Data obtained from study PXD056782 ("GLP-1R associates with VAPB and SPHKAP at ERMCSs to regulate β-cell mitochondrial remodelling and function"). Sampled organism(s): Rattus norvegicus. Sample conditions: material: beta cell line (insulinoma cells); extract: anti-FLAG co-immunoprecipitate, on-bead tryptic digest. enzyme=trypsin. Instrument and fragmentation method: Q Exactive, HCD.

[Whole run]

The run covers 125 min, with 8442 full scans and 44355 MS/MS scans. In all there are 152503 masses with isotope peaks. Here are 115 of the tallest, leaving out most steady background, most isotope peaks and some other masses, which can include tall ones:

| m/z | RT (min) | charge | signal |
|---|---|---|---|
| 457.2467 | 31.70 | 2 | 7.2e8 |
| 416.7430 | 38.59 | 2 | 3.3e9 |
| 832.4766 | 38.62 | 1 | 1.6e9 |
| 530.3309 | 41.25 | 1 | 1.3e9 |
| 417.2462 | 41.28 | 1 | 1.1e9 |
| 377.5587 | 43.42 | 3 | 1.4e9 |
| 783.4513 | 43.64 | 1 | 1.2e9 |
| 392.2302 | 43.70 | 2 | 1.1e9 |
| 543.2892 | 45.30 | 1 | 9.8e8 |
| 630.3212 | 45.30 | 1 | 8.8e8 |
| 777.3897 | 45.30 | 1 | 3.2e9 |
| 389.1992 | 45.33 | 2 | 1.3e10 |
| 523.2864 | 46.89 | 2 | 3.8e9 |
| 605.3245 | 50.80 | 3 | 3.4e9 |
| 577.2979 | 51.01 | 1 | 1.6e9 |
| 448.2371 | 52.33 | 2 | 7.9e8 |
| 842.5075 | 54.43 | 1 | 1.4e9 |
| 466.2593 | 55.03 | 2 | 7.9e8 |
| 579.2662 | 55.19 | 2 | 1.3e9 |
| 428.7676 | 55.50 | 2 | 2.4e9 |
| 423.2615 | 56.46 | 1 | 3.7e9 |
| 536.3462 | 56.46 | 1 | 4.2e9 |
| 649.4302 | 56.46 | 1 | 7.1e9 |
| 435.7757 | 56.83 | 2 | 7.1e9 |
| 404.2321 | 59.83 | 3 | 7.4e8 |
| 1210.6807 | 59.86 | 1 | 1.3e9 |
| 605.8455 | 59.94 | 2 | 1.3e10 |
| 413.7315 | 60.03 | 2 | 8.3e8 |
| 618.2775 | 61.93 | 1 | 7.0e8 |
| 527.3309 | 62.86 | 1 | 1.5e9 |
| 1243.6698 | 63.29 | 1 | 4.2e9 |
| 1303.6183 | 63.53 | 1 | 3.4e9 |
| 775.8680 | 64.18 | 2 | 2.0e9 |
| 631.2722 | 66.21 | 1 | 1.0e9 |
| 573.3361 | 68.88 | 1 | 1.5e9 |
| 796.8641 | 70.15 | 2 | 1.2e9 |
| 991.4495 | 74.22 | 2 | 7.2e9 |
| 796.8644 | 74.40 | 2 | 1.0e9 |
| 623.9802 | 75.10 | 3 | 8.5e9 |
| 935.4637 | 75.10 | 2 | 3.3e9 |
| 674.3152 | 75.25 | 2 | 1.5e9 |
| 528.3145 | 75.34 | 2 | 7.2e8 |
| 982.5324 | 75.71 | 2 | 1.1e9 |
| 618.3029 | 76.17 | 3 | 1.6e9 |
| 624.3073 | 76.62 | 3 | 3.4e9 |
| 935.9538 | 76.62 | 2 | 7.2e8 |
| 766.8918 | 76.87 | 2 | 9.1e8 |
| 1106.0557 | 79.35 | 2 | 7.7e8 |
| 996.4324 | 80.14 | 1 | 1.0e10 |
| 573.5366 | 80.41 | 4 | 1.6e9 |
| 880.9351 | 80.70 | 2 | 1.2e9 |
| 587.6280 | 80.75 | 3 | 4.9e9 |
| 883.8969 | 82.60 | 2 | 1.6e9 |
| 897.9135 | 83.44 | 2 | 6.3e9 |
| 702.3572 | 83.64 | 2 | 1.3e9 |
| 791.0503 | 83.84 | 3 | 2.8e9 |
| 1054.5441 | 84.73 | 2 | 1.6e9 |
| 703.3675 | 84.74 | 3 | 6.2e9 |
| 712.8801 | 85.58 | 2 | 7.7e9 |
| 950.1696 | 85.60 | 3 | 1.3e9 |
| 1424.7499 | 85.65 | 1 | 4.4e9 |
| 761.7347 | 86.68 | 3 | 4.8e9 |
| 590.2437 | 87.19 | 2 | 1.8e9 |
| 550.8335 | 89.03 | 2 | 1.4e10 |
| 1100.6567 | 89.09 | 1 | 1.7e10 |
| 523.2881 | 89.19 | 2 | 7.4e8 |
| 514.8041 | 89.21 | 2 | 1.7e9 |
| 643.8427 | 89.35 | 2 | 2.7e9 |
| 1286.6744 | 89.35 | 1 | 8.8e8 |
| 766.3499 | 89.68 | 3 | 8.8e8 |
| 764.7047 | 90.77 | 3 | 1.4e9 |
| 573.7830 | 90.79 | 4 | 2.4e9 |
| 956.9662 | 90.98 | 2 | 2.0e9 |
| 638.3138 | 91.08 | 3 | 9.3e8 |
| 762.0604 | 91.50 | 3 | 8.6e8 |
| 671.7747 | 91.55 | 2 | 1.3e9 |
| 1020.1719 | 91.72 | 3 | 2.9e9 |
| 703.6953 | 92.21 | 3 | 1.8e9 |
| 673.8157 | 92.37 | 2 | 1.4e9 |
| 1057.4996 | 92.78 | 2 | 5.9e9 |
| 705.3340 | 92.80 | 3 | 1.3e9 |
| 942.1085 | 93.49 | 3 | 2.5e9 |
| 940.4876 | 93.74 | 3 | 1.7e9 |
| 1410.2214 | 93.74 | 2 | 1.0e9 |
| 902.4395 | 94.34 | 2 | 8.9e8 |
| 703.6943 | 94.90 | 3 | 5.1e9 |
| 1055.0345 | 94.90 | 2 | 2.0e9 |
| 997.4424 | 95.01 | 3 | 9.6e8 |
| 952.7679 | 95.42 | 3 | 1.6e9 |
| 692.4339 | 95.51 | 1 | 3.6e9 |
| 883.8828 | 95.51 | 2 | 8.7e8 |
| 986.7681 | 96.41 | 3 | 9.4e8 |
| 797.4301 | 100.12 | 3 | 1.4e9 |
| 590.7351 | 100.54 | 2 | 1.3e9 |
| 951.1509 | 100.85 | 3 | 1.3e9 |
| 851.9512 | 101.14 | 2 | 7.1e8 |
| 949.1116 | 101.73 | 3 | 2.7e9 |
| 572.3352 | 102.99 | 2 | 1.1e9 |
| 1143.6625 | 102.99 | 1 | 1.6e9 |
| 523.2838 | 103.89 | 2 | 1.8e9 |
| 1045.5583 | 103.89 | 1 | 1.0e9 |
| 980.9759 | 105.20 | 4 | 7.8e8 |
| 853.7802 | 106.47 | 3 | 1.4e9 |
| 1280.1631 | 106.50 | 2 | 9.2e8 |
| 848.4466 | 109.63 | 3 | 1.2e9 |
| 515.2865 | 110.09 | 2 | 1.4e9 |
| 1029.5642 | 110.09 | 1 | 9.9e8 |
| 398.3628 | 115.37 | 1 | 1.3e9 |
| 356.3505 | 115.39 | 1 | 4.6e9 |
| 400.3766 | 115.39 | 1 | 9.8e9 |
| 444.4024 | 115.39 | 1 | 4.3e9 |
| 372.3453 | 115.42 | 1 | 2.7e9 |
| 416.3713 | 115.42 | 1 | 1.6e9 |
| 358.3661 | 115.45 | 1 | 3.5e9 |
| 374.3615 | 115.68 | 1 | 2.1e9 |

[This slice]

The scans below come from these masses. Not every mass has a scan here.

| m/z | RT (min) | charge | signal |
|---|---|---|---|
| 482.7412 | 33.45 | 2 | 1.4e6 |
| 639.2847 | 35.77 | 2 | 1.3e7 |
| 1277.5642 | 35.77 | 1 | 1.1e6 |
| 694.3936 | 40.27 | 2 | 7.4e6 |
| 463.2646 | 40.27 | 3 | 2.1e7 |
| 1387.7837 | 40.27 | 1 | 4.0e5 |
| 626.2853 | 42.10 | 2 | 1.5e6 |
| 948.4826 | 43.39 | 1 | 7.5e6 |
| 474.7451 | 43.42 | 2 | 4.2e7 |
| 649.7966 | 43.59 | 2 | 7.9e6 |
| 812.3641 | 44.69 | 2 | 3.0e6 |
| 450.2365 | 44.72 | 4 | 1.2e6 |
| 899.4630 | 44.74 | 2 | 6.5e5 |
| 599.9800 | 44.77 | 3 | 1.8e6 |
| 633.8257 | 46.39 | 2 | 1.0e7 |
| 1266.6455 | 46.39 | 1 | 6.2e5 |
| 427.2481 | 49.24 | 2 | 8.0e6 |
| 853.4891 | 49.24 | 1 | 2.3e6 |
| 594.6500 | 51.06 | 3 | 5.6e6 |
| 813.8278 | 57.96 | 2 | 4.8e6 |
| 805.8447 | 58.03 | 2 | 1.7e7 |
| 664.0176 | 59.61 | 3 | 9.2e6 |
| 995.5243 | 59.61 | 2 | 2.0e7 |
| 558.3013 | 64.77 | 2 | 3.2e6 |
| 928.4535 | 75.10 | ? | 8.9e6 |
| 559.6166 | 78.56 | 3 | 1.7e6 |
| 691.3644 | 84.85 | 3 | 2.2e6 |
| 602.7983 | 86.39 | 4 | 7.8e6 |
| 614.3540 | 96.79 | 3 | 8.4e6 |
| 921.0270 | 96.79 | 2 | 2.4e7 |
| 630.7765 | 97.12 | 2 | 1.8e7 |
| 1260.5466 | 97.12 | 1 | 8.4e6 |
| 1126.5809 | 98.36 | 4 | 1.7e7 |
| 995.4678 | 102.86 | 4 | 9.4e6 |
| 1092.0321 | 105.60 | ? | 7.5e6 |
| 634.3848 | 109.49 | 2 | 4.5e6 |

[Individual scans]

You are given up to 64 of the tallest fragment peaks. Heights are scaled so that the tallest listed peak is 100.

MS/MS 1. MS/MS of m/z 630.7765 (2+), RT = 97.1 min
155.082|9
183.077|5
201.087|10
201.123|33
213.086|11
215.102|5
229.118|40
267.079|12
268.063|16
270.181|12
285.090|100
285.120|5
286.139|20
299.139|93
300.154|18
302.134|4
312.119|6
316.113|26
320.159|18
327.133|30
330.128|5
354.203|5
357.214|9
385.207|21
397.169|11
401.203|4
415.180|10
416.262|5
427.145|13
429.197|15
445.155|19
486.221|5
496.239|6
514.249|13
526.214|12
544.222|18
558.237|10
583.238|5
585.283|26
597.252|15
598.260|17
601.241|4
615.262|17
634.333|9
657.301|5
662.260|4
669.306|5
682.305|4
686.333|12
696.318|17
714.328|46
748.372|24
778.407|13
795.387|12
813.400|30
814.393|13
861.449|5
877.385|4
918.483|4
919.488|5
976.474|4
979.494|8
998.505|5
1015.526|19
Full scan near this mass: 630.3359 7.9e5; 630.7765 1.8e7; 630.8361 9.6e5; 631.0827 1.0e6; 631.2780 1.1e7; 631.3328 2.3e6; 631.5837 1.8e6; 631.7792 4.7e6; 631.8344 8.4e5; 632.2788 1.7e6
Ion assignments: {"285.090": "y2", "229.118": "b2", "300.154": "b3", "429.197": "b4", "544.222": "b5", "657.301": "b6", "714.328": "b7", "813.400": "b8", "267.079": "y2-H2O", "526.214": "b5-H2O", "696.318": "b7-H2O", "795.387": "b8-H2O", "201.123": "a2", "401.203": "a4", "686.333": "a7", "270.181": "internal LGV", "286.139": "internal DLG", "312.119": "internal EAE-H2O", "316.113": "internal AED", "320.159": "internal GVY", "330.128": "internal EAE", "385.207": "internal DLGV", "415.180": "internal EDLG", "445.155": "internal EAED"}
Possible sequences: {"VEAEDLGVYYC": "near certain"}

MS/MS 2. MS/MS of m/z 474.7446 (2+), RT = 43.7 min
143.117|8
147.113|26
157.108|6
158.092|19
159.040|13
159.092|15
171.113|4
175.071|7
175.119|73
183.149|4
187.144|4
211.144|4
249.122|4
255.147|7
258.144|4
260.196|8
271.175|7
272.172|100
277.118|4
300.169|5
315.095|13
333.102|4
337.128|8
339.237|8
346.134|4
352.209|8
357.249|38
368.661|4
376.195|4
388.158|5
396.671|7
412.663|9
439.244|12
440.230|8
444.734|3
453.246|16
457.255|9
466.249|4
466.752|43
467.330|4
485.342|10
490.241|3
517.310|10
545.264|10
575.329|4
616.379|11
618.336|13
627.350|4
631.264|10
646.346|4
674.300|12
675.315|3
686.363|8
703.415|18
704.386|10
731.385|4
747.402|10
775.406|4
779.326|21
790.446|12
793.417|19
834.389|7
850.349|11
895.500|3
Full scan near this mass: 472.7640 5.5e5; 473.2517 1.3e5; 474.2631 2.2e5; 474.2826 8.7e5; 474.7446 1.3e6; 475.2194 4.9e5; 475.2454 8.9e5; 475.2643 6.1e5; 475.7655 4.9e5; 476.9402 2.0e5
Ion assignments: {"147.113": "y1", "260.196": "y2", "357.249": "y3", "485.342": "y4", "616.379": "y5", "703.415": "y6", "352.209": "y6++", "790.446": "y7", "159.040": "b1", "333.102": "b3", "339.237": "y3-H2O", "467.330": "y4-H2O", "315.095": "b3-H2O"}
Possible sequences: {"(carb)-DSSMKPLK": "very likely"}

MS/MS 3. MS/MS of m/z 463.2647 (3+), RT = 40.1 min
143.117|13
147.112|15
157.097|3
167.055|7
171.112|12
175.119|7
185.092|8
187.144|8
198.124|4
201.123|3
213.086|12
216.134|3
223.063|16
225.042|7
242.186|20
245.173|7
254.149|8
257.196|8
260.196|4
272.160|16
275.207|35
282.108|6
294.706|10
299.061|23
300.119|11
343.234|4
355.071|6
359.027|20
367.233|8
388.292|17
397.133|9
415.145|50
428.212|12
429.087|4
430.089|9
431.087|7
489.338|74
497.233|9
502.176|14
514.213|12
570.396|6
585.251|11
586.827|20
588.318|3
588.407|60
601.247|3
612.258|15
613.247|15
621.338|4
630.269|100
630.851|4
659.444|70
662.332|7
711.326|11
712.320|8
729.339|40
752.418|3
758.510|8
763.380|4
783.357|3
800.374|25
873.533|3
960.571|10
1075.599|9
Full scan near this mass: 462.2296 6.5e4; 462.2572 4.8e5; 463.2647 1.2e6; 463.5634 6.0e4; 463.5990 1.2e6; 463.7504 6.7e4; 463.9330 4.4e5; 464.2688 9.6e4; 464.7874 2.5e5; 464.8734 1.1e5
Ion assignments: {"147.112": "y1", "275.207": "y2", "388.292": "y3", "489.338": "y4", "245.173": "y4++", "588.407": "y5", "294.706": "y5++", "659.444": "y6", "758.510": "y7", "873.533": "y8", "960.571": "y9", "1075.599": "y10", "586.827": "y11++", "216.134": "b2", "157.097": "b3++", "428.212": "b4", "630.269": "b6", "729.339": "b7", "800.374": "b8", "621.338": "b12++", "257.196": "y2-H2O", "570.396": "y5-H2O", "198.124": "b2-H2O", "497.233": "b5-H2O", "612.258": "b6-H2O", "613.247": "b6-NH3", "711.326": "b7-H2O", "712.320": "b7-NH3", "783.357": "b8-NH3", "143.117": "internal VA-CO", "171.112": "internal VA", "185.092": "internal SP", "201.123": "internal VT", "213.086": "internal PD", "242.186": "internal LK", "254.149": "internal AVT-H2O", "272.160": "internal AVT", "282.108": "internal SPD-H2O", "300.119": "internal SPD", "343.234": "internal TLK", "415.145": "internal PDSD", "514.213": "internal PDSDV", "585.251": "internal PDSDVA"}
Possible sequences: {"KSPDSDVAVTLKK": "near certain"}

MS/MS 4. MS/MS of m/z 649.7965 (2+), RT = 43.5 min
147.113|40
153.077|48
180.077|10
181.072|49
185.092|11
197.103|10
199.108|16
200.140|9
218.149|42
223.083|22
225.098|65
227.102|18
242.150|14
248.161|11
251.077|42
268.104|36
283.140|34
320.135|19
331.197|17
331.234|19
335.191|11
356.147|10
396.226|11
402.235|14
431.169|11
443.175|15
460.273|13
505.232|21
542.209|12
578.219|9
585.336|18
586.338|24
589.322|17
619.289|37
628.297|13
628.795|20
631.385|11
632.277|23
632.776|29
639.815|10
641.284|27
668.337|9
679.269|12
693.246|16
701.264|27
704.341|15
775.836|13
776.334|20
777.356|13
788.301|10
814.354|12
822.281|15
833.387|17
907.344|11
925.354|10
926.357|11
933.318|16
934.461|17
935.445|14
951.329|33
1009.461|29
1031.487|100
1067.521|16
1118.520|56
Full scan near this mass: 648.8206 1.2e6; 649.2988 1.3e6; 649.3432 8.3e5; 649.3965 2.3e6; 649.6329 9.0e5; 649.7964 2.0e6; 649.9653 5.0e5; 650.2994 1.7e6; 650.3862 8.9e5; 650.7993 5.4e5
Ion assignments: {"147.113": "y1", "218.149": "y2", "331.234": "y3", "460.273": "y4", "589.322": "y5", "704.341": "y6", "833.387": "y7", "1031.487": "y9", "1118.520": "y10", "181.072": "b1", "268.104": "b2", "200.140": "y2-H2O", "153.077": "a1", "641.284": "precursor-NH3++", "443.175": "internal PTED", "701.264": "internal PTEDEE"}
Possible sequences: {"(carb)-HSPTEDEEIAK": "very likely"}

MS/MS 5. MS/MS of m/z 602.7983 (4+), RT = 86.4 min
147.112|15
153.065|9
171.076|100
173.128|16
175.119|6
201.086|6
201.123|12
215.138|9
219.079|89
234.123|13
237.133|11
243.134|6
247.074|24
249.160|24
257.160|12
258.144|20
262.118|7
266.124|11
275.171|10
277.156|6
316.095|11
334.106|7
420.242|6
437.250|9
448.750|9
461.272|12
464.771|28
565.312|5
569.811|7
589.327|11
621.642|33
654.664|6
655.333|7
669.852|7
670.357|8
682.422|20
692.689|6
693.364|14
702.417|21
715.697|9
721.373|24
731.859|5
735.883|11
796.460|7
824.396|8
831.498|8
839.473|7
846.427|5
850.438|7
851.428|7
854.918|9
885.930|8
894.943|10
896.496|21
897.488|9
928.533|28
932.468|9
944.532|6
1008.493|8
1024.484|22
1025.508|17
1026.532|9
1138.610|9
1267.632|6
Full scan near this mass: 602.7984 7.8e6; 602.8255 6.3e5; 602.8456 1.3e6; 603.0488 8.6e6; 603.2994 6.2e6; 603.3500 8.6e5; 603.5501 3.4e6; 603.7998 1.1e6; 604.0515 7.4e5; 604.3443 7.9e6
Ion assignments: {"147.112": "y1", "275.171": "y2", "461.272": "y4", "589.327": "y5", "702.417": "y6", "839.473": "y7", "420.242": "y7++", "896.496": "y8", "448.750": "y8++", "1138.610": "y10", "569.811": "y10++", "669.852": "y12++", "621.642": "y16+++", "654.664": "y17+++", "721.373": "y19+++", "247.074": "b2", "334.106": "b3", "257.160": "y2-H2O", "258.144": "y2-NH3", "1008.493": "y9-NH3", "854.918": "y15-NH3++", "316.095": "b3-H2O", "219.079": "a2", "173.128": "internal SL-CO", "201.086": "internal AE", "201.123": "internal SL", "215.138": "internal EL-CO", "237.133": "internal VH", "243.134": "internal EL", "266.124": "internal HQ", "437.250": "internal SLVH", "670.357": "y12++ iso1"}
Possible sequences: {"DMSLVHQQMAELEGHLQSVQK": "near certain"}

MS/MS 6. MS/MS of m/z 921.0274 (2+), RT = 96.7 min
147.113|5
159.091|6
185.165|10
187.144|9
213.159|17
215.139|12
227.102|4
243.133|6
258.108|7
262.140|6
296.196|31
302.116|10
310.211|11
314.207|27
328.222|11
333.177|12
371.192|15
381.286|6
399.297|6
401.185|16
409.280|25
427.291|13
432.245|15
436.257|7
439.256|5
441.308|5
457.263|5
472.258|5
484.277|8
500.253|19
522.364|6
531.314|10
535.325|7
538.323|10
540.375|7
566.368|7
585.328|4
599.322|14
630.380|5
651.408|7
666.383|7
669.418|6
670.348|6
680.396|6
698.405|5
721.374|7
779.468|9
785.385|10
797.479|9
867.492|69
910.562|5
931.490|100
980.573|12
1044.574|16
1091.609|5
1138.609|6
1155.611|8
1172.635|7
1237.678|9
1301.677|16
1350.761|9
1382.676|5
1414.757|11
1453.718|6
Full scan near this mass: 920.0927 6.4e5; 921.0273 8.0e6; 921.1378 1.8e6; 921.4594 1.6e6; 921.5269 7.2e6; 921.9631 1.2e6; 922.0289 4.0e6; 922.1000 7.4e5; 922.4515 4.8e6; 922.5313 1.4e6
Ion assignments: {"147.113": "y1", "262.140": "y2", "333.177": "y3", "432.245": "y4", "531.314": "y5", "630.380": "y6", "931.490": "y9", "1044.574": "y10", "1172.635": "y11", "1301.677": "y12", "1414.757": "y13", "213.159": "b2", "314.207": "b3", "427.291": "b4", "540.375": "b5", "669.418": "b6", "797.479": "b7", "910.562": "b8", "867.492": "y9-CH4SO", "980.573": "y10-CH4SO", "1155.611": "y11-NH3", "1237.678": "y12-CH4SO", "1350.761": "y13-CH4SO", "296.196": "b3-H2O", "409.280": "b4-H2O", "522.364": "b5-H2O", "651.408": "b6-H2O", "779.468": "b7-H2O", "185.165": "a2", "399.297": "a4", "187.144": "internal LT-CO", "215.139": "internal LT", "243.133": "internal LE", "258.108": "internal EQ", "302.116": "internal PGM(ox)", "310.211": "internal LTI-H2O", "328.222": "internal LTI", "371.192": "internal LEQ", "401.185": "internal PGM(ox)V", "441.308": "internal LTIL", "457.263": "internal TILE", "484.277": "internal ILEQ", "500.253": "internal PGM(ox)VV", "599.322": "internal PGM(ox)VVV"}
Possible sequences: {"VLTILEQIPGM(ox)VVVADK": "near certain"}

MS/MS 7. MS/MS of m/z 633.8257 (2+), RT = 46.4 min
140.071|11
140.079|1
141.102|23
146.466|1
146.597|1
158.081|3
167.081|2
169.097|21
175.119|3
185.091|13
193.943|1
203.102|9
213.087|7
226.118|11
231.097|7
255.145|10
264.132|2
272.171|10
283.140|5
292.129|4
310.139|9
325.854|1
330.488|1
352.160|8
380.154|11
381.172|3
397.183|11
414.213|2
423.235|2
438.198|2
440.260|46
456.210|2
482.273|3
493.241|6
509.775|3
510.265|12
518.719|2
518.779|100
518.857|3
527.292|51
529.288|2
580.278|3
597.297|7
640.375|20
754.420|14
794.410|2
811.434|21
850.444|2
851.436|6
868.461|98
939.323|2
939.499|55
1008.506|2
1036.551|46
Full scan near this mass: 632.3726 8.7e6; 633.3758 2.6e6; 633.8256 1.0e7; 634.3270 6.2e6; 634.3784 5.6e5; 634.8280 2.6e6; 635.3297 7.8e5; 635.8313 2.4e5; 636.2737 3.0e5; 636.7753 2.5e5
Ion assignments: {"175.119": "y1", "272.171": "y2", "440.260": "y4", "527.292": "y5", "640.375": "y6", "754.420": "y7", "811.434": "y8", "868.461": "y9", "939.499": "y10", "1036.551": "y11", "518.779": "y11++", "231.097": "b2", "456.210": "b5", "255.145": "y2-NH3", "423.235": "y4-NH3", "510.265": "y5-NH3", "794.410": "y8-NH3", "850.444": "y9-H2O", "851.436": "y9-NH3", "509.775": "y11-H2O++", "213.087": "b2-H2O", "310.139": "b3-H2O", "381.172": "b4-H2O", "438.198": "b5-H2O", "203.102": "a2", "141.102": "internal PA-CO", "167.081": "internal SP-H2O", "169.097": "internal PA", "185.091": "internal SP", "226.118": "internal PAG", "283.140": "internal PAGG", "397.183": "internal PAGGN"}
Possible sequences: {"ETPAGGNLSPAPR": "near certain"}

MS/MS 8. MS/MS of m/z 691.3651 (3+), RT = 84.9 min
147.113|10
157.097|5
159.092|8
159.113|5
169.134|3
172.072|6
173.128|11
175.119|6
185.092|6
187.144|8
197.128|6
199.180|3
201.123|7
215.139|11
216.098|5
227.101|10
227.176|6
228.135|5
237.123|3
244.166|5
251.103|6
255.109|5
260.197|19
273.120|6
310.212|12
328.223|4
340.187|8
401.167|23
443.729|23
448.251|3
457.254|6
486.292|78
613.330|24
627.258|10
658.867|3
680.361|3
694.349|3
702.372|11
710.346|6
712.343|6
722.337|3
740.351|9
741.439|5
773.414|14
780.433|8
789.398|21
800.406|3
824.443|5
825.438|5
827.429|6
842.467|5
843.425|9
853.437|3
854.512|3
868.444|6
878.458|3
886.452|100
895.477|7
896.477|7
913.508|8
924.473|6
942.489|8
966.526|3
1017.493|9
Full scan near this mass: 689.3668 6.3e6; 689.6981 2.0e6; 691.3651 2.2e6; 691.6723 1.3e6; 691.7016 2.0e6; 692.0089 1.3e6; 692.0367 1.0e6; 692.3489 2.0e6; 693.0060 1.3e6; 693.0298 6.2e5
Ion assignments: {"147.113": "y1", "260.197": "y2", "486.292": "y4", "702.372": "y6", "789.398": "y7", "886.452": "y8", "443.729": "y8++", "1017.493": "y9", "215.139": "b2", "328.223": "b3", "842.467": "b8", "868.444": "y8-H2O", "197.128": "b2-H2O", "310.212": "b3-H2O", "824.443": "b8-H2O", "825.438": "b8-NH3", "896.477": "b9-NH3", "966.526": "b10-H2O", "187.144": "a2", "157.097": "internal PS-CO", "172.072": "internal NG", "185.092": "internal PS", "199.180": "internal IL-CO", "216.098": "internal TN", "227.101": "internal PE", "227.176": "internal IL", "255.109": "internal TNG-H2O", "273.120": "internal TNG", "340.187": "internal PEL", "401.167": "internal PSTD", "627.258": "internal PSTDPE"}
Possible sequences: {"LTILTNGEAAAMPSTDPELK": "very likely"}

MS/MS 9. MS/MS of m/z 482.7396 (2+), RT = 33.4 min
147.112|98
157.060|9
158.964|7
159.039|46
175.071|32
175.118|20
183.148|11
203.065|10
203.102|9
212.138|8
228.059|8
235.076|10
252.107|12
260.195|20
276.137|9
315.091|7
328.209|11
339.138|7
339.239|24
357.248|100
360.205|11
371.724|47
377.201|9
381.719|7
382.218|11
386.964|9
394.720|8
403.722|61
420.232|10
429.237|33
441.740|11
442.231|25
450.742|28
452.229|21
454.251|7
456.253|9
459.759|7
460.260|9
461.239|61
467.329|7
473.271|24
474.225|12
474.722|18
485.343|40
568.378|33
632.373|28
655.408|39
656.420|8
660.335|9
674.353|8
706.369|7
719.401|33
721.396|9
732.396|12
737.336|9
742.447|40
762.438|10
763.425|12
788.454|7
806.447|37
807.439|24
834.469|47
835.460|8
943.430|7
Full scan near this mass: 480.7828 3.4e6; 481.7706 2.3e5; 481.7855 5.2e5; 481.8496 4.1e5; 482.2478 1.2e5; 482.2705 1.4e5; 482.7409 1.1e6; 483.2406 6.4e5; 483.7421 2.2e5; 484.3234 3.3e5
Relative to scan 2, the neutral mass is about 15.99 Da heavier. The peaks in common include scan 2's b1, y1, y2, y3 and y4. Moved by the same mass, divided by the ion's charge: that scan's y5 to 632.373, y6 to 719.401, y6++ to 360.205, y7 to 806.447.
Ion assignments: {"147.112": "y1", "260.195": "y2", "357.248": "y3", "485.343": "y4", "632.373": "y5", "719.401": "y6", "360.205": "y6++", "806.447": "y7", "403.722": "y7++", "159.039": "b1", "339.239": "y3-H2O", "467.329": "y4-H2O", "568.378": "y5-CH4SO", "655.408": "y6-CH4SO", "328.209": "y6-CH4SO++", "371.724": "y7-CH4SO++", "394.720": "y7-H2O++", "228.059": "b2-H2O", "315.091": "b3-H2O", "450.742": "precursor-CH4SO++", "474.225": "precursor-NH3++"}
Possible sequences: {"(carb)-DSSM(ox)KPLK": "very likely"}

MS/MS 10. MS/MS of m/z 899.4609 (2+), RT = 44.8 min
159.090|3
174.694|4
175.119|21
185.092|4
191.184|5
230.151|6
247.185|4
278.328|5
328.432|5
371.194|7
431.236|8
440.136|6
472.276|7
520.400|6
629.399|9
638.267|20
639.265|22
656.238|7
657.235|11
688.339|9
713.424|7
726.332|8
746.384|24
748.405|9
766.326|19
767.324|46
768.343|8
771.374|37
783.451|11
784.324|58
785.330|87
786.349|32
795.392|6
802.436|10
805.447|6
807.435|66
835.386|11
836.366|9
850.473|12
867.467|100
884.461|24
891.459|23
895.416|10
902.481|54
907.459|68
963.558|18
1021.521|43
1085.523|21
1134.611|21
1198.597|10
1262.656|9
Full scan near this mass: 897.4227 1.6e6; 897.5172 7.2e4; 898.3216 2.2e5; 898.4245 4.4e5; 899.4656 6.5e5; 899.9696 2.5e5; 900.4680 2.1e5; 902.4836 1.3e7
Ion assignments: {"175.119": "y1", "431.236": "y3", "688.339": "y5", "835.386": "y6", "1085.523": "y8", "1198.597": "y9", "230.151": "b2", "472.276": "b4", "713.424": "b6", "850.473": "b7", "963.558": "b8", "771.374": "y6-CH4SO", "884.461": "y7-CH4SO", "1021.521": "y8-CH4SO", "1134.611": "y9-CH4SO", "1262.656": "y10-CH4SO", "867.467": "precursor-CH4SO++"}
Possible sequences: {"TKLEQLHIM(ox)QEQQR": "very likely"}

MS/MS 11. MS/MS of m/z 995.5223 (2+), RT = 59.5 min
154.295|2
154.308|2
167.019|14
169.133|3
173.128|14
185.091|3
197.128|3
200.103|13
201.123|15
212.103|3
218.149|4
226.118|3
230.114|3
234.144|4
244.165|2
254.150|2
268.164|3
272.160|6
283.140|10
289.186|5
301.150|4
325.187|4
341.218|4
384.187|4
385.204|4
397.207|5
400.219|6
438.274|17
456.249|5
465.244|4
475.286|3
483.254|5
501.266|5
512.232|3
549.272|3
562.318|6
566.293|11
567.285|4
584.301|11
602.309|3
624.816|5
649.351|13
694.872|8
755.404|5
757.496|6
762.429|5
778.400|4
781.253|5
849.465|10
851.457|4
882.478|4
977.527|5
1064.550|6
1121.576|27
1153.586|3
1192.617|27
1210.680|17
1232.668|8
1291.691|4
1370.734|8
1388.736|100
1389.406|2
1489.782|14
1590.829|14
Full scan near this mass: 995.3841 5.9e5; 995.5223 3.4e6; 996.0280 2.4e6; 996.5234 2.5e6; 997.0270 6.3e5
Ion assignments: {"218.149": "y2", "475.286": "y5", "562.318": "y6", "649.351": "y7", "762.429": "y8", "849.465": "y9", "977.527": "y10", "1064.550": "y11", "1121.576": "y12", "1192.617": "y13", "1291.691": "y14", "1388.736": "y15", "694.872": "y15++", "1489.782": "y16", "1590.829": "y17", "201.123": "b2", "272.160": "b3", "400.219": "b4", "501.266": "b5", "602.309": "b6", "1370.734": "y15-H2O", "254.150": "b3-H2O", "483.254": "b5-H2O", "584.301": "b6-H2O", "851.457": "b9-H2O", "173.128": "a2", "244.165": "a3", "169.133": "internal PV-CO", "197.128": "internal PV", "200.103": "internal AQ", "212.103": "internal QT-H2O", "230.114": "internal QT", "268.164": "internal PVA", "283.140": "internal AQT-H2O", "301.150": "internal AQT", "325.187": "internal PVAG"}
Possible sequences: {"SIAQTTPVAGSQSLSSGTVAK": "near certain"}

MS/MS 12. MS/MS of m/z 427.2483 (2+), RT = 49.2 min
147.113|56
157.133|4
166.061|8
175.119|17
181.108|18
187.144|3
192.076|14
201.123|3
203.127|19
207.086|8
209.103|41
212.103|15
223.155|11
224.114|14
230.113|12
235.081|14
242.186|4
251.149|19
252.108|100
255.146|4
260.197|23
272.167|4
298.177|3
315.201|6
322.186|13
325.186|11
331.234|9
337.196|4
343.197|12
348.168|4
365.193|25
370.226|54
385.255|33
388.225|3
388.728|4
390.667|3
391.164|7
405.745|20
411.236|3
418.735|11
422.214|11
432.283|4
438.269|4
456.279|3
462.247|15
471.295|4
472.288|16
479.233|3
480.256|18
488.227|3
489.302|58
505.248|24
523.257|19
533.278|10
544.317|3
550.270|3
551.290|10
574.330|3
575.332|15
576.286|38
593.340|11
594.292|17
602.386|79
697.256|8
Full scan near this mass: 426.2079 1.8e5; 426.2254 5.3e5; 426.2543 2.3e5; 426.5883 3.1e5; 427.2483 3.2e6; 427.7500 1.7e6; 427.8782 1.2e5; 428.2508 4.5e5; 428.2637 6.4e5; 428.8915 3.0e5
Ion assignments: {"147.113": "y1", "260.197": "y2", "331.234": "y3", "432.283": "y4", "489.302": "y5", "602.386": "y6", "370.226": "y7++", "252.108": "b2", "365.193": "b3", "422.214": "b4", "523.257": "b5", "242.186": "y2-H2O", "471.295": "y5-H2O", "505.248": "b5-H2O", "576.286": "b6-H2O", "224.114": "a2", "337.196": "a3", "418.735": "precursor-NH3++", "212.103": "internal GTA-H2O", "223.155": "internal HL-CO", "230.113": "internal GTA", "251.149": "internal HL", "343.197": "internal LGTA"}
Possible sequences: {"(carb)-AHLGTALK": "very likely"}

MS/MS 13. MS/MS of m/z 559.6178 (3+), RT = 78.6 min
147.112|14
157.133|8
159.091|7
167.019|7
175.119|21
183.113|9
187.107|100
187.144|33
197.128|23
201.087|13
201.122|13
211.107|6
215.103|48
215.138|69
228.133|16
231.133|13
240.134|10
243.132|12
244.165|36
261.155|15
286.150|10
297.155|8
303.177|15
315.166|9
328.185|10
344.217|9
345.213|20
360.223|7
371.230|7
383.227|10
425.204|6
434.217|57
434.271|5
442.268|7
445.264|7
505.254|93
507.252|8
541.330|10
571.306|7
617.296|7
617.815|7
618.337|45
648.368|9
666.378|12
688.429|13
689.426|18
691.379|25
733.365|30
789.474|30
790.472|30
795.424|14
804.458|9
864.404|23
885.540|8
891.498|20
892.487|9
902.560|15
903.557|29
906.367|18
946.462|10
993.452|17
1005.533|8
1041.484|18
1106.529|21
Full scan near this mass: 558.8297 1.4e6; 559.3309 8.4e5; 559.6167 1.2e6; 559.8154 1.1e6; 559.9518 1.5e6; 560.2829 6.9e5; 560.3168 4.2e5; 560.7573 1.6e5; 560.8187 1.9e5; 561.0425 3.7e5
Ion assignments: {"175.119": "y1", "303.177": "y2", "434.217": "y3", "505.254": "y4", "618.337": "y5", "733.365": "y6", "864.404": "y7", "993.452": "y8", "1106.529": "y9", "617.815": "y10++", "243.132": "b2", "571.306": "b5", "286.150": "y2-NH3", "425.204": "b4-H2O", "666.378": "b6-H2O", "795.424": "b7-H2O", "1041.484": "b9-H2O", "215.138": "a2", "371.230": "internal EKL", "442.268": "internal LAEK"}
Possible sequences: {"ELAEKLEMDLAMQR": "near certain"}

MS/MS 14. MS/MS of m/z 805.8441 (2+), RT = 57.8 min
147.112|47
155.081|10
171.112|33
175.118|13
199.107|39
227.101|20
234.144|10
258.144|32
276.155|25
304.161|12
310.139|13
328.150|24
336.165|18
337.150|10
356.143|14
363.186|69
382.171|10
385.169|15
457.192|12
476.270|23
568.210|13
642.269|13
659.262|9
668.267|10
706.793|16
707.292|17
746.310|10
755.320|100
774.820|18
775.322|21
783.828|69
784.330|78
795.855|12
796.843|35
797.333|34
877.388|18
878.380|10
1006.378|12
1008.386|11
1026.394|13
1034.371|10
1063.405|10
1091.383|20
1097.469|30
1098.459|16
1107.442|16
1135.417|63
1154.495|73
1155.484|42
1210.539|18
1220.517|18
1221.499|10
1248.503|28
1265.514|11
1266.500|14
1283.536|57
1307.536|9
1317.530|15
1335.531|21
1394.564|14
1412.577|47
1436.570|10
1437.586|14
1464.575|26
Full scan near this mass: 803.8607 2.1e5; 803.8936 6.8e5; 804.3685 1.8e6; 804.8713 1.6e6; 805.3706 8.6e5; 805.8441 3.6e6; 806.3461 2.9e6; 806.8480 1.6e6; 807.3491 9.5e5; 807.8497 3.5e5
Ion assignments: {"147.112": "y1", "276.155": "y2", "363.186": "y3", "476.270": "y4", "877.388": "y7", "1097.469": "y9", "1154.495": "y10", "1283.536": "y11", "642.269": "y11++", "1412.577": "y12", "706.793": "y12++", "755.320": "y13++", "199.107": "b2", "328.150": "b3", "457.192": "b4", "1135.417": "b10", "1248.503": "b11", "1335.531": "b12", "1464.575": "b13", "258.144": "y2-H2O", "1266.500": "y11-NH3", "1394.564": "y12-H2O", "746.310": "y13-H2O++", "310.139": "b3-H2O", "1317.530": "b12-H2O", "171.112": "a2", "1307.536": "a12", "1436.570": "a13", "796.843": "precursor-H2O++", "797.333": "precursor-NH3++", "227.101": "internal PE", "356.143": "internal PEE", "707.292": "y12++ iso1"}
Possible sequences: {"TPEEGGYSYEISEK with a sodium ion in place of a proton (+21.982 Da); the site is not settled": "very likely"}

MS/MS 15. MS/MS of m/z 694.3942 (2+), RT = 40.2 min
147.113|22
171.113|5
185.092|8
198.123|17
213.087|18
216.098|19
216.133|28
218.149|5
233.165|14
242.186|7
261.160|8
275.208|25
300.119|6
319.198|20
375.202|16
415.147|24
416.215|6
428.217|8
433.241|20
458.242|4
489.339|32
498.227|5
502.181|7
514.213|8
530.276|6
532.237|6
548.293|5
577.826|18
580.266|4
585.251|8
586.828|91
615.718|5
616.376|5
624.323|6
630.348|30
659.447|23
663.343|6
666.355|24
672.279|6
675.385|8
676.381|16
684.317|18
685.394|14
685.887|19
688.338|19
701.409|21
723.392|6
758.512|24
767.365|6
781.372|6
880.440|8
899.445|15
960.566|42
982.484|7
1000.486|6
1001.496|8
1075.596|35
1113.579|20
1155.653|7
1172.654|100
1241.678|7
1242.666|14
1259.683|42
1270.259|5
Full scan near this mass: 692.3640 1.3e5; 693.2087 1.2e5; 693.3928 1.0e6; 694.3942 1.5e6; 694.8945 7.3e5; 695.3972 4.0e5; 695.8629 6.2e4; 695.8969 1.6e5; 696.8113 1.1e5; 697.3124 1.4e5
The same neutral mass as scan 3, in a different charge state and at about the same time. Shared peaks include that scan's y1, y2, y4, y6, y7, y9, y10 and y11++.
Ion assignments: {"147.113": "y1", "275.208": "y2", "489.339": "y4", "659.447": "y6", "758.512": "y7", "960.566": "y9", "1075.596": "y10", "1172.654": "y11", "586.828": "y11++", "1259.683": "y12", "630.348": "y12++", "216.133": "b2", "428.217": "b4", "899.445": "b9", "1000.486": "b10", "1113.579": "b11", "1241.678": "b12", "577.826": "y11-H2O++", "1242.666": "y12-NH3", "198.123": "b2-H2O", "982.484": "b10-H2O", "548.293": "b11-H2O++", "685.394": "precursor-H2O++", "685.887": "precursor-NH3++", "171.113": "internal VA", "185.092": "internal SP", "213.087": "internal PD", "242.186": "internal LK", "300.119": "internal SPD", "415.147": "internal PDSD", "514.213": "internal PDSDV", "585.251": "internal PDSDVA"}
Possible sequences: {"KSPDSDVAVTLKK": "near certain"}

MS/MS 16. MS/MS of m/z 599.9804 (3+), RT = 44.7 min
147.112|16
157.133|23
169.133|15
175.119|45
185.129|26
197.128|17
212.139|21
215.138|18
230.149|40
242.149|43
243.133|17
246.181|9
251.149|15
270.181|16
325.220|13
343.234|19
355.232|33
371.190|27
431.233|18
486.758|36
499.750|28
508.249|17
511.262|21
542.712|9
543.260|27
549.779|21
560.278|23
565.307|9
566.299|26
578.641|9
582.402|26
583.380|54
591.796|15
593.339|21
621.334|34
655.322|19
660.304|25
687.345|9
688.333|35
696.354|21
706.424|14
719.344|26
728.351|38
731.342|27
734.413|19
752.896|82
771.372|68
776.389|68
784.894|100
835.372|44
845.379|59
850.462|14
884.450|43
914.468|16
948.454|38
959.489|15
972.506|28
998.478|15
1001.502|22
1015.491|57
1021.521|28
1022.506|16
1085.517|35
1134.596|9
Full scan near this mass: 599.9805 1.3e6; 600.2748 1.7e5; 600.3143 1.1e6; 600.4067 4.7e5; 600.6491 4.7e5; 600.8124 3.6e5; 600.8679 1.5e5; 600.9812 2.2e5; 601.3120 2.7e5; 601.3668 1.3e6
The same neutral mass as scan 10, in a different charge state and at about the same time. Recurring here: scan 10's b2, y1, y3, y5, y6 and y8.
Ion assignments: {"175.119": "y1", "431.233": "y3", "560.278": "y4", "688.333": "y5", "835.372": "y6", "948.454": "y7", "1085.517": "y8", "543.260": "y8++", "728.351": "y11++", "784.894": "y12++", "566.299": "y13+++", "230.149": "b2", "343.234": "b3", "771.372": "y6-CH4SO", "884.450": "y7-CH4SO", "1021.521": "y8-CH4SO", "511.262": "y8-CH4SO++", "1134.596": "y9-CH4SO", "655.322": "y10-NH3++", "696.354": "y11-CH4SO++", "719.344": "y11-H2O++", "752.896": "y12-CH4SO++", "212.139": "b2-H2O", "325.220": "b3-H2O", "371.190": "internal LEQ", "508.249": "internal EQLH"}
Possible sequences: {"TKLEQLHIM(ox)QEQQR": "near certain"}

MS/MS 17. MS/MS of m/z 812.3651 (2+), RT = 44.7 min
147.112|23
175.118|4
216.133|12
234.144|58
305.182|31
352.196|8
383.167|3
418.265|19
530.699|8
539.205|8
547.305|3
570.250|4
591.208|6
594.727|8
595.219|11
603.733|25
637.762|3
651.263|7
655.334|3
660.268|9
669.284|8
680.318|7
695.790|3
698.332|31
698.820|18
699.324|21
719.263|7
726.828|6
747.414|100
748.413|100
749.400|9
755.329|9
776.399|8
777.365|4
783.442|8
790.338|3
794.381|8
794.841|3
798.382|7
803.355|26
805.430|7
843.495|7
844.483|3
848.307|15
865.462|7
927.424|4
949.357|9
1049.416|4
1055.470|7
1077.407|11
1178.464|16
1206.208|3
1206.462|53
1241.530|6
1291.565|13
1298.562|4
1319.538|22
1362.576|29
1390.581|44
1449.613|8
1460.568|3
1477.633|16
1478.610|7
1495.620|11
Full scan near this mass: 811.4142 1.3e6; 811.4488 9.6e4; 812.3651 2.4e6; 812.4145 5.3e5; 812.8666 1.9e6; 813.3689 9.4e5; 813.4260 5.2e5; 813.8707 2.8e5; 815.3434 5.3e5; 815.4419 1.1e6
Ion assignments: {"147.112": "y1", "234.144": "y2", "305.182": "y3", "418.265": "y4", "547.305": "y5", "776.399": "y7", "1298.562": "y12", "698.332": "y13++", "726.828": "y14++", "755.329": "y15++", "383.167": "b6", "591.208": "b8", "719.263": "b9", "848.307": "b10", "949.357": "b11", "1077.407": "b12", "1206.462": "b13", "1319.538": "b14", "1390.581": "b15", "1477.633": "b16", "216.133": "y2-H2O", "1460.568": "b16-NH3", "1049.416": "a12", "1178.464": "a13", "1362.576": "a15", "1449.613": "a16", "803.355": "precursor-H2O++"}
Possible sequences: {"GGGGPGGEQETQELASK with a sodium ion in place of a proton (+21.982 Da) (unlocalised)": "very likely"}

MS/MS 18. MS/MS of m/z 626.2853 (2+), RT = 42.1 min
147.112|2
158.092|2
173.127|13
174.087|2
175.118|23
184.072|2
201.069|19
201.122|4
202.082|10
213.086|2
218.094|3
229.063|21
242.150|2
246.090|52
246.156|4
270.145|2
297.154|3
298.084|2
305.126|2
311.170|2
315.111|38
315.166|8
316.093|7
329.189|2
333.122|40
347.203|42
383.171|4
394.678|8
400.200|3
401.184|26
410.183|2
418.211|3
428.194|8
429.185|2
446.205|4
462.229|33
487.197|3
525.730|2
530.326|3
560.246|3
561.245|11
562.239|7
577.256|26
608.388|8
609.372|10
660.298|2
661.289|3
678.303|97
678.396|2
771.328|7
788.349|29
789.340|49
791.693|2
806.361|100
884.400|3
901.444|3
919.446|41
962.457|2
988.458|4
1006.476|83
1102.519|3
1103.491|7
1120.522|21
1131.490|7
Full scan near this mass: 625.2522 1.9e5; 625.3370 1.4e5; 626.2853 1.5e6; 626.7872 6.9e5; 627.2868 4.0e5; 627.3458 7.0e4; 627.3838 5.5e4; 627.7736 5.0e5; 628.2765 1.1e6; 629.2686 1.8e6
Ion assignments: {"175.118": "y1", "246.156": "y2", "347.203": "y3", "462.229": "y4", "577.256": "y5", "678.303": "y6", "806.361": "y7", "919.446": "y8", "1006.476": "y9", "1120.522": "y10", "246.090": "b2", "333.122": "b3", "446.205": "b4", "158.092": "y1-NH3", "329.189": "y3-H2O", "660.298": "y6-H2O", "788.349": "y7-H2O", "789.340": "y7-NH3", "394.678": "y7-H2O++", "901.444": "y8-H2O", "988.458": "y9-H2O", "1102.519": "y10-H2O", "1103.491": "y10-NH3", "229.063": "b2-NH3", "315.111": "b3-H2O", "316.093": "b3-NH3", "428.194": "b4-H2O", "218.094": "a2", "305.126": "a3", "418.211": "a4", "173.127": "internal SL-CO", "174.087": "internal NS-CO", "184.072": "internal NS-H2O", "201.122": "internal SL", "202.082": "internal NS", "242.150": "internal LQ", "297.154": "internal NSL-H2O", "315.166": "internal NSL"}
Possible sequences: {"MNSLQTDDTAR": "near certain"}

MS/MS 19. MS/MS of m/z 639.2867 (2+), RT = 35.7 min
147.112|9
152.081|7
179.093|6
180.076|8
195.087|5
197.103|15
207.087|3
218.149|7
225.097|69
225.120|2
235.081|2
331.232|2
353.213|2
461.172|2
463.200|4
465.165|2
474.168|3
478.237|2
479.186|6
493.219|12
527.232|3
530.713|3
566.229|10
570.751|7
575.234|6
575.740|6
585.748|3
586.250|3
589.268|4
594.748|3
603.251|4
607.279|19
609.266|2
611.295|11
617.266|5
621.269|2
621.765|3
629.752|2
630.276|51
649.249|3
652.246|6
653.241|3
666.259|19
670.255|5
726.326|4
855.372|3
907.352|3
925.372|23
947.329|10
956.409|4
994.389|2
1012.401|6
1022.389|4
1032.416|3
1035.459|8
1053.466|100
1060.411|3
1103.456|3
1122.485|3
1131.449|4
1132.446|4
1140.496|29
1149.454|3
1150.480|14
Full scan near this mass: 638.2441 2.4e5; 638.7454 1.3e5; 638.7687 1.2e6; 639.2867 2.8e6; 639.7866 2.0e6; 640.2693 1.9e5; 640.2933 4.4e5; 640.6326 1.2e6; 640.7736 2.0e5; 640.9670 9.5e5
Against scan 4, the neutral mass is about 21.02 Da lighter. Shared peaks include that scan's y1, y2 and y3.
Ion assignments: {"147.112": "y1", "218.149": "y2", "331.232": "y3", "611.295": "y5", "726.326": "y6", "855.372": "y7", "956.409": "y8", "1053.466": "y9", "527.232": "y9++", "1140.496": "y10", "570.751": "y10++", "225.097": "b2", "947.329": "b8", "474.168": "b8++", "1060.411": "b9", "530.713": "b9++", "1131.449": "b10", "566.229": "b10++", "1035.459": "y9-H2O", "1122.485": "y10-H2O", "207.087": "b2-H2O", "649.249": "b6-H2O", "465.165": "b8-H2O++", "197.103": "a2", "1032.416": "a9", "1103.456": "a10", "630.276": "precursor-H2O++", "1132.446": "b10 iso1"}
Possible sequences: {"HSPTEDEEIAK, carrying a sodium ion in place of a proton (+21.982 Da) at an undetermined site": "very likely"}

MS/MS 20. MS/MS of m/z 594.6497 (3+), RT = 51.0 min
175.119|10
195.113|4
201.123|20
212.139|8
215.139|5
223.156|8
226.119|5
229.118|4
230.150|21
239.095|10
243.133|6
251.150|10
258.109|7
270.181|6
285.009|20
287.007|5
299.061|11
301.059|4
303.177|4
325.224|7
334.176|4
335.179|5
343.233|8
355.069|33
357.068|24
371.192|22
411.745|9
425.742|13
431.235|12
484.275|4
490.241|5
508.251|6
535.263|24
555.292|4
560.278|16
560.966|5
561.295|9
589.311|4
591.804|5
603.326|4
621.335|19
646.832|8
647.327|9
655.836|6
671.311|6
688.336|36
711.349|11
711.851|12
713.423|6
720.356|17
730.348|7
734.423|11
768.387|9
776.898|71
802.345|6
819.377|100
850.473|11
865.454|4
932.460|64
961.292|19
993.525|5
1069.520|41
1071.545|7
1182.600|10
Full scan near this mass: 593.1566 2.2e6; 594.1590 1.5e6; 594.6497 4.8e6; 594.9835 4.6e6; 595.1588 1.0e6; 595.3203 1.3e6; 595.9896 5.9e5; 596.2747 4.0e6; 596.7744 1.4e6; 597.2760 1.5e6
Relative to scan 10, the neutral mass is about 15.98 Da lighter. Recurring here: scan 10's b2, b6, b7, y1, y3 and y5. Shifted by that mass: scan 10's y8 to 1069.520, y9 to 1182.600.
Ion assignments: {"175.119": "y1", "303.177": "y2", "431.235": "y3", "560.278": "y4", "688.336": "y5", "819.377": "y6", "932.460": "y7", "1069.520": "y8", "535.263": "y8++", "1182.600": "y9", "591.804": "y9++", "655.836": "y10++", "720.356": "y11++", "776.898": "y12++", "560.966": "y13+++", "230.150": "b2", "343.233": "b3", "713.423": "b6", "850.473": "b7", "425.742": "b7++", "671.311": "y5-NH3", "802.345": "y6-NH3", "646.832": "y10-H2O++", "647.327": "y10-NH3++", "711.349": "y11-H2O++", "768.387": "y12-NH3++", "212.139": "b2-H2O", "325.224": "b3-H2O", "603.326": "b10-NH3++", "215.139": "internal LE-CO", "223.156": "internal LH-CO", "243.133": "internal LE", "251.150": "internal LH", "258.109": "internal EQ", "371.192": "internal LEQ", "484.275": "internal LEQL", "508.251": "internal EQLH", "561.295": "y13+++ iso1", "711.851": "y11-H2O++ iso1"}
Possible sequences: {"TKLEQLHIMQEQQR": "near certain"}

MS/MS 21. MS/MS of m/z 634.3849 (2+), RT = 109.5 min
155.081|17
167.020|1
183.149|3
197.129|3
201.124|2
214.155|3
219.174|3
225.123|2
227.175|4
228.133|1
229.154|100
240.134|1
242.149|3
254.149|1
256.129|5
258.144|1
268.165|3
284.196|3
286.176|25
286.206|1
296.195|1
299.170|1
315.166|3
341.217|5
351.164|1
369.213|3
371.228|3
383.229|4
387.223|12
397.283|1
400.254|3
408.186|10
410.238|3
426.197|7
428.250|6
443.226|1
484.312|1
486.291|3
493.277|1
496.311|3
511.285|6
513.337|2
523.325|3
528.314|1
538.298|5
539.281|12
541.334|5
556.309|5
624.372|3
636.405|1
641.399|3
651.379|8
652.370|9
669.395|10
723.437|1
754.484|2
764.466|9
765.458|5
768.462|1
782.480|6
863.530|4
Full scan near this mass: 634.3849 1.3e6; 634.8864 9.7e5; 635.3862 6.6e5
Ion assignments: {"229.154": "y2", "286.176": "y3", "387.223": "y4", "486.291": "y5", "242.149": "b2", "299.170": "b3", "443.226": "b5", "556.309": "b6", "669.395": "b7", "782.480": "b8", "268.165": "y3-H2O", "369.213": "y4-H2O", "225.123": "b2-NH3", "426.197": "b5-NH3", "538.298": "b6-H2O", "539.281": "b6-NH3", "651.379": "b7-H2O", "652.370": "b7-NH3", "764.466": "b8-H2O", "765.458": "b8-NH3", "863.530": "b9-H2O", "214.155": "a2", "528.314": "a6", "641.399": "a7", "754.484": "a8", "155.081": "internal GP", "201.124": "internal VT", "227.175": "internal LL", "240.134": "internal LGS-H2O", "256.129": "internal TGP", "258.144": "internal LGS", "284.196": "internal GLL", "315.166": "internal LGSG", "371.228": "internal SGLL", "397.283": "internal GLLL"}
Possible sequences: {"QLGSGLLLVTGPL": "near certain"}

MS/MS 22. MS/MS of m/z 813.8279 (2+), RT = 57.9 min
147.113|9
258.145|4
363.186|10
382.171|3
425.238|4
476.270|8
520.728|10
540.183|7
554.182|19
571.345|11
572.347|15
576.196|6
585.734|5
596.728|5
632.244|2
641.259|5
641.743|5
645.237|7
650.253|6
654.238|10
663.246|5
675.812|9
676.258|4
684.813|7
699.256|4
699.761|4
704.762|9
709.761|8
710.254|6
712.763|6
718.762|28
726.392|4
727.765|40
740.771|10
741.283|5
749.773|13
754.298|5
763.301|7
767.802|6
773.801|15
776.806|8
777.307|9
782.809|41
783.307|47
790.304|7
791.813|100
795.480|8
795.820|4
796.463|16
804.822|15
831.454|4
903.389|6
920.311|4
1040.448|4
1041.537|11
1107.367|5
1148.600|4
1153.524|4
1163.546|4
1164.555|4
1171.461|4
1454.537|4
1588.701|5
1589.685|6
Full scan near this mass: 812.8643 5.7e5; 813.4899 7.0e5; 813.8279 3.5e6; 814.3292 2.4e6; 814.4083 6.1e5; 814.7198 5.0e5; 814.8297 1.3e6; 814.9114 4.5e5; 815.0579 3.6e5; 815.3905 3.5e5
Ion assignments: {"147.113": "y1", "363.186": "y3", "476.270": "y4", "585.734": "y10++", "650.253": "y11++", "763.301": "y13++", "258.145": "y2-H2O", "641.743": "y11-NH3++", "754.298": "y13-H2O++", "804.822": "precursor-H2O++"}
Possible sequences: {"TPEEGGYSYEISEK with a calcium ion in place of two protons (+37.947 Da) (unlocalised)": "toss-up"}

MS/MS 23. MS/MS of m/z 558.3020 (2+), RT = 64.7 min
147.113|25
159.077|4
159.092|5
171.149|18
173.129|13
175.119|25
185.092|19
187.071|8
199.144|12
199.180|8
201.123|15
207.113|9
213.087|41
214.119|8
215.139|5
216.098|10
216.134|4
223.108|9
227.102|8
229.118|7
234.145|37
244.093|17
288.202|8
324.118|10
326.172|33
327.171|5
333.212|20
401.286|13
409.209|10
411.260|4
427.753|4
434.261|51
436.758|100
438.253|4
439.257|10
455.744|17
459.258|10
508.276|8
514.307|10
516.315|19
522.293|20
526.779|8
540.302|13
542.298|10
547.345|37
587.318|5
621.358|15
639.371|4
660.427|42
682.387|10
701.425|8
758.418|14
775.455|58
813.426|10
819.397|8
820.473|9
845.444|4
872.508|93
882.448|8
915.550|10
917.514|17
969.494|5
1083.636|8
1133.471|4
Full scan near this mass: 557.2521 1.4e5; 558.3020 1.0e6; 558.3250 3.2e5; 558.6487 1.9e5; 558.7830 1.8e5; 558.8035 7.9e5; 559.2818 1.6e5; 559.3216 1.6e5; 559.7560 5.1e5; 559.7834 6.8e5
Ion assignments: {"147.113": "y1", "234.145": "y2", "333.212": "y3", "434.261": "y4", "547.345": "y5", "660.427": "y6", "775.455": "y7", "872.508": "y8", "436.758": "y8++", "244.093": "b3", "882.448": "b9", "969.494": "b10", "216.134": "y2-H2O", "427.753": "y8-H2O++", "216.098": "a3", "159.077": "internal GE-CO", "173.129": "internal TV-CO", "185.092": "internal PD-CO", "187.071": "internal GE", "201.123": "internal TV", "213.087": "internal PD", "215.139": "internal LT", "227.102": "internal EP", "229.118": "internal DL", "326.172": "internal PDL", "439.257": "internal PDLL", "540.302": "internal PDLLT", "639.371": "internal PDLLTV"}
Possible sequences: {"GGEPDLLTVSK": "near certain"}

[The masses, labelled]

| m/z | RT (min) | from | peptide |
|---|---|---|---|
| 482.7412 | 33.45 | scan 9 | (carb)-DSSM(ox)KPLK |
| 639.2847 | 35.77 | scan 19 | HSPTEDEEIAK + a sodium ion in place of a proton (+21.982 Da) (site open) |
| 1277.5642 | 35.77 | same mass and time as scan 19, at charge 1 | HSPTEDEEIAK and a sodium ion in place of a proton (+21.982 Da), position not fixed by the fragments |
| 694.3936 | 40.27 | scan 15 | KSPDSDVAVTLKK |
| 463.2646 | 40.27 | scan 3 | KSPDSDVAVTLKK |
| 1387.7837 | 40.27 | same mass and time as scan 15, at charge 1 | KSPDSDVAVTLKK |
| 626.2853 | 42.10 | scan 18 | MNSLQTDDTAR |
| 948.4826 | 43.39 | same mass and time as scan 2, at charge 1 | (carb)-DSSMKPLK |
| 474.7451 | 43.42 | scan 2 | (carb)-DSSMKPLK |
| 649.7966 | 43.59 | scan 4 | (carb)-HSPTEDEEIAK |
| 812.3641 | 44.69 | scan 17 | GGGGPGGEQETQELASK plus a sodium ion in place of a proton (+21.982 Da), site not determined |
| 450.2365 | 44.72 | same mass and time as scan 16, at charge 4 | TKLEQLHIM(ox)QEQQR |
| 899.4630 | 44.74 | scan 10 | TKLEQLHIM(ox)QEQQR |
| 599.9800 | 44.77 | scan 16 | TKLEQLHIM(ox)QEQQR |
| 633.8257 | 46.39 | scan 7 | ETPAGGNLSPAPR |
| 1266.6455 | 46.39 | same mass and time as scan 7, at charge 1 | ETPAGGNLSPAPR |
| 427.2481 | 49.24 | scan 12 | (carb)-AHLGTALK |
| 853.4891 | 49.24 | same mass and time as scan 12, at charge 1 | (carb)-AHLGTALK |
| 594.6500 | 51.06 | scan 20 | TKLEQLHIMQEQQR |
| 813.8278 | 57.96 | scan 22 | TPEEGGYSYEISEK with a calcium ion in place of two protons (+37.947 Da) (unlocalised) (only a guess) |
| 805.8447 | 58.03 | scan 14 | TPEEGGYSYEISEK with a sodium ion in place of a proton (+21.982 Da) (unlocalised) |
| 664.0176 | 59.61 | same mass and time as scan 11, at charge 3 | SIAQTTPVAGSQSLSSGTVAK |
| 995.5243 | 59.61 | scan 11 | SIAQTTPVAGSQSLSSGTVAK |
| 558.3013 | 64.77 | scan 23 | GGEPDLLTVSK |
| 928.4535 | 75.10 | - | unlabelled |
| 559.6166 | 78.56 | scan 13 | ELAEKLEMDLAMQR |
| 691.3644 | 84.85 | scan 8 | LTILTNGEAAAMPSTDPELK |
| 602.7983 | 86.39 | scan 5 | DMSLVHQQMAELEGHLQSVQK |
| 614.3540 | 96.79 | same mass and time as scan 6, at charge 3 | VLTILEQIPGM(ox)VVVADK |
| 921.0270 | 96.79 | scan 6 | VLTILEQIPGM(ox)VVVADK |
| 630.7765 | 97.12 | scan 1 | VEAEDLGVYYC |
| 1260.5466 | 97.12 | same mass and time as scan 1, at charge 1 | VEAEDLGVYYC |
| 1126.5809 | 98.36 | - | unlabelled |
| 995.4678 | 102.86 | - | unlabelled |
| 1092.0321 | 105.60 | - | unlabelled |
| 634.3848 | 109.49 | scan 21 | QLGSGLLLVTGPL |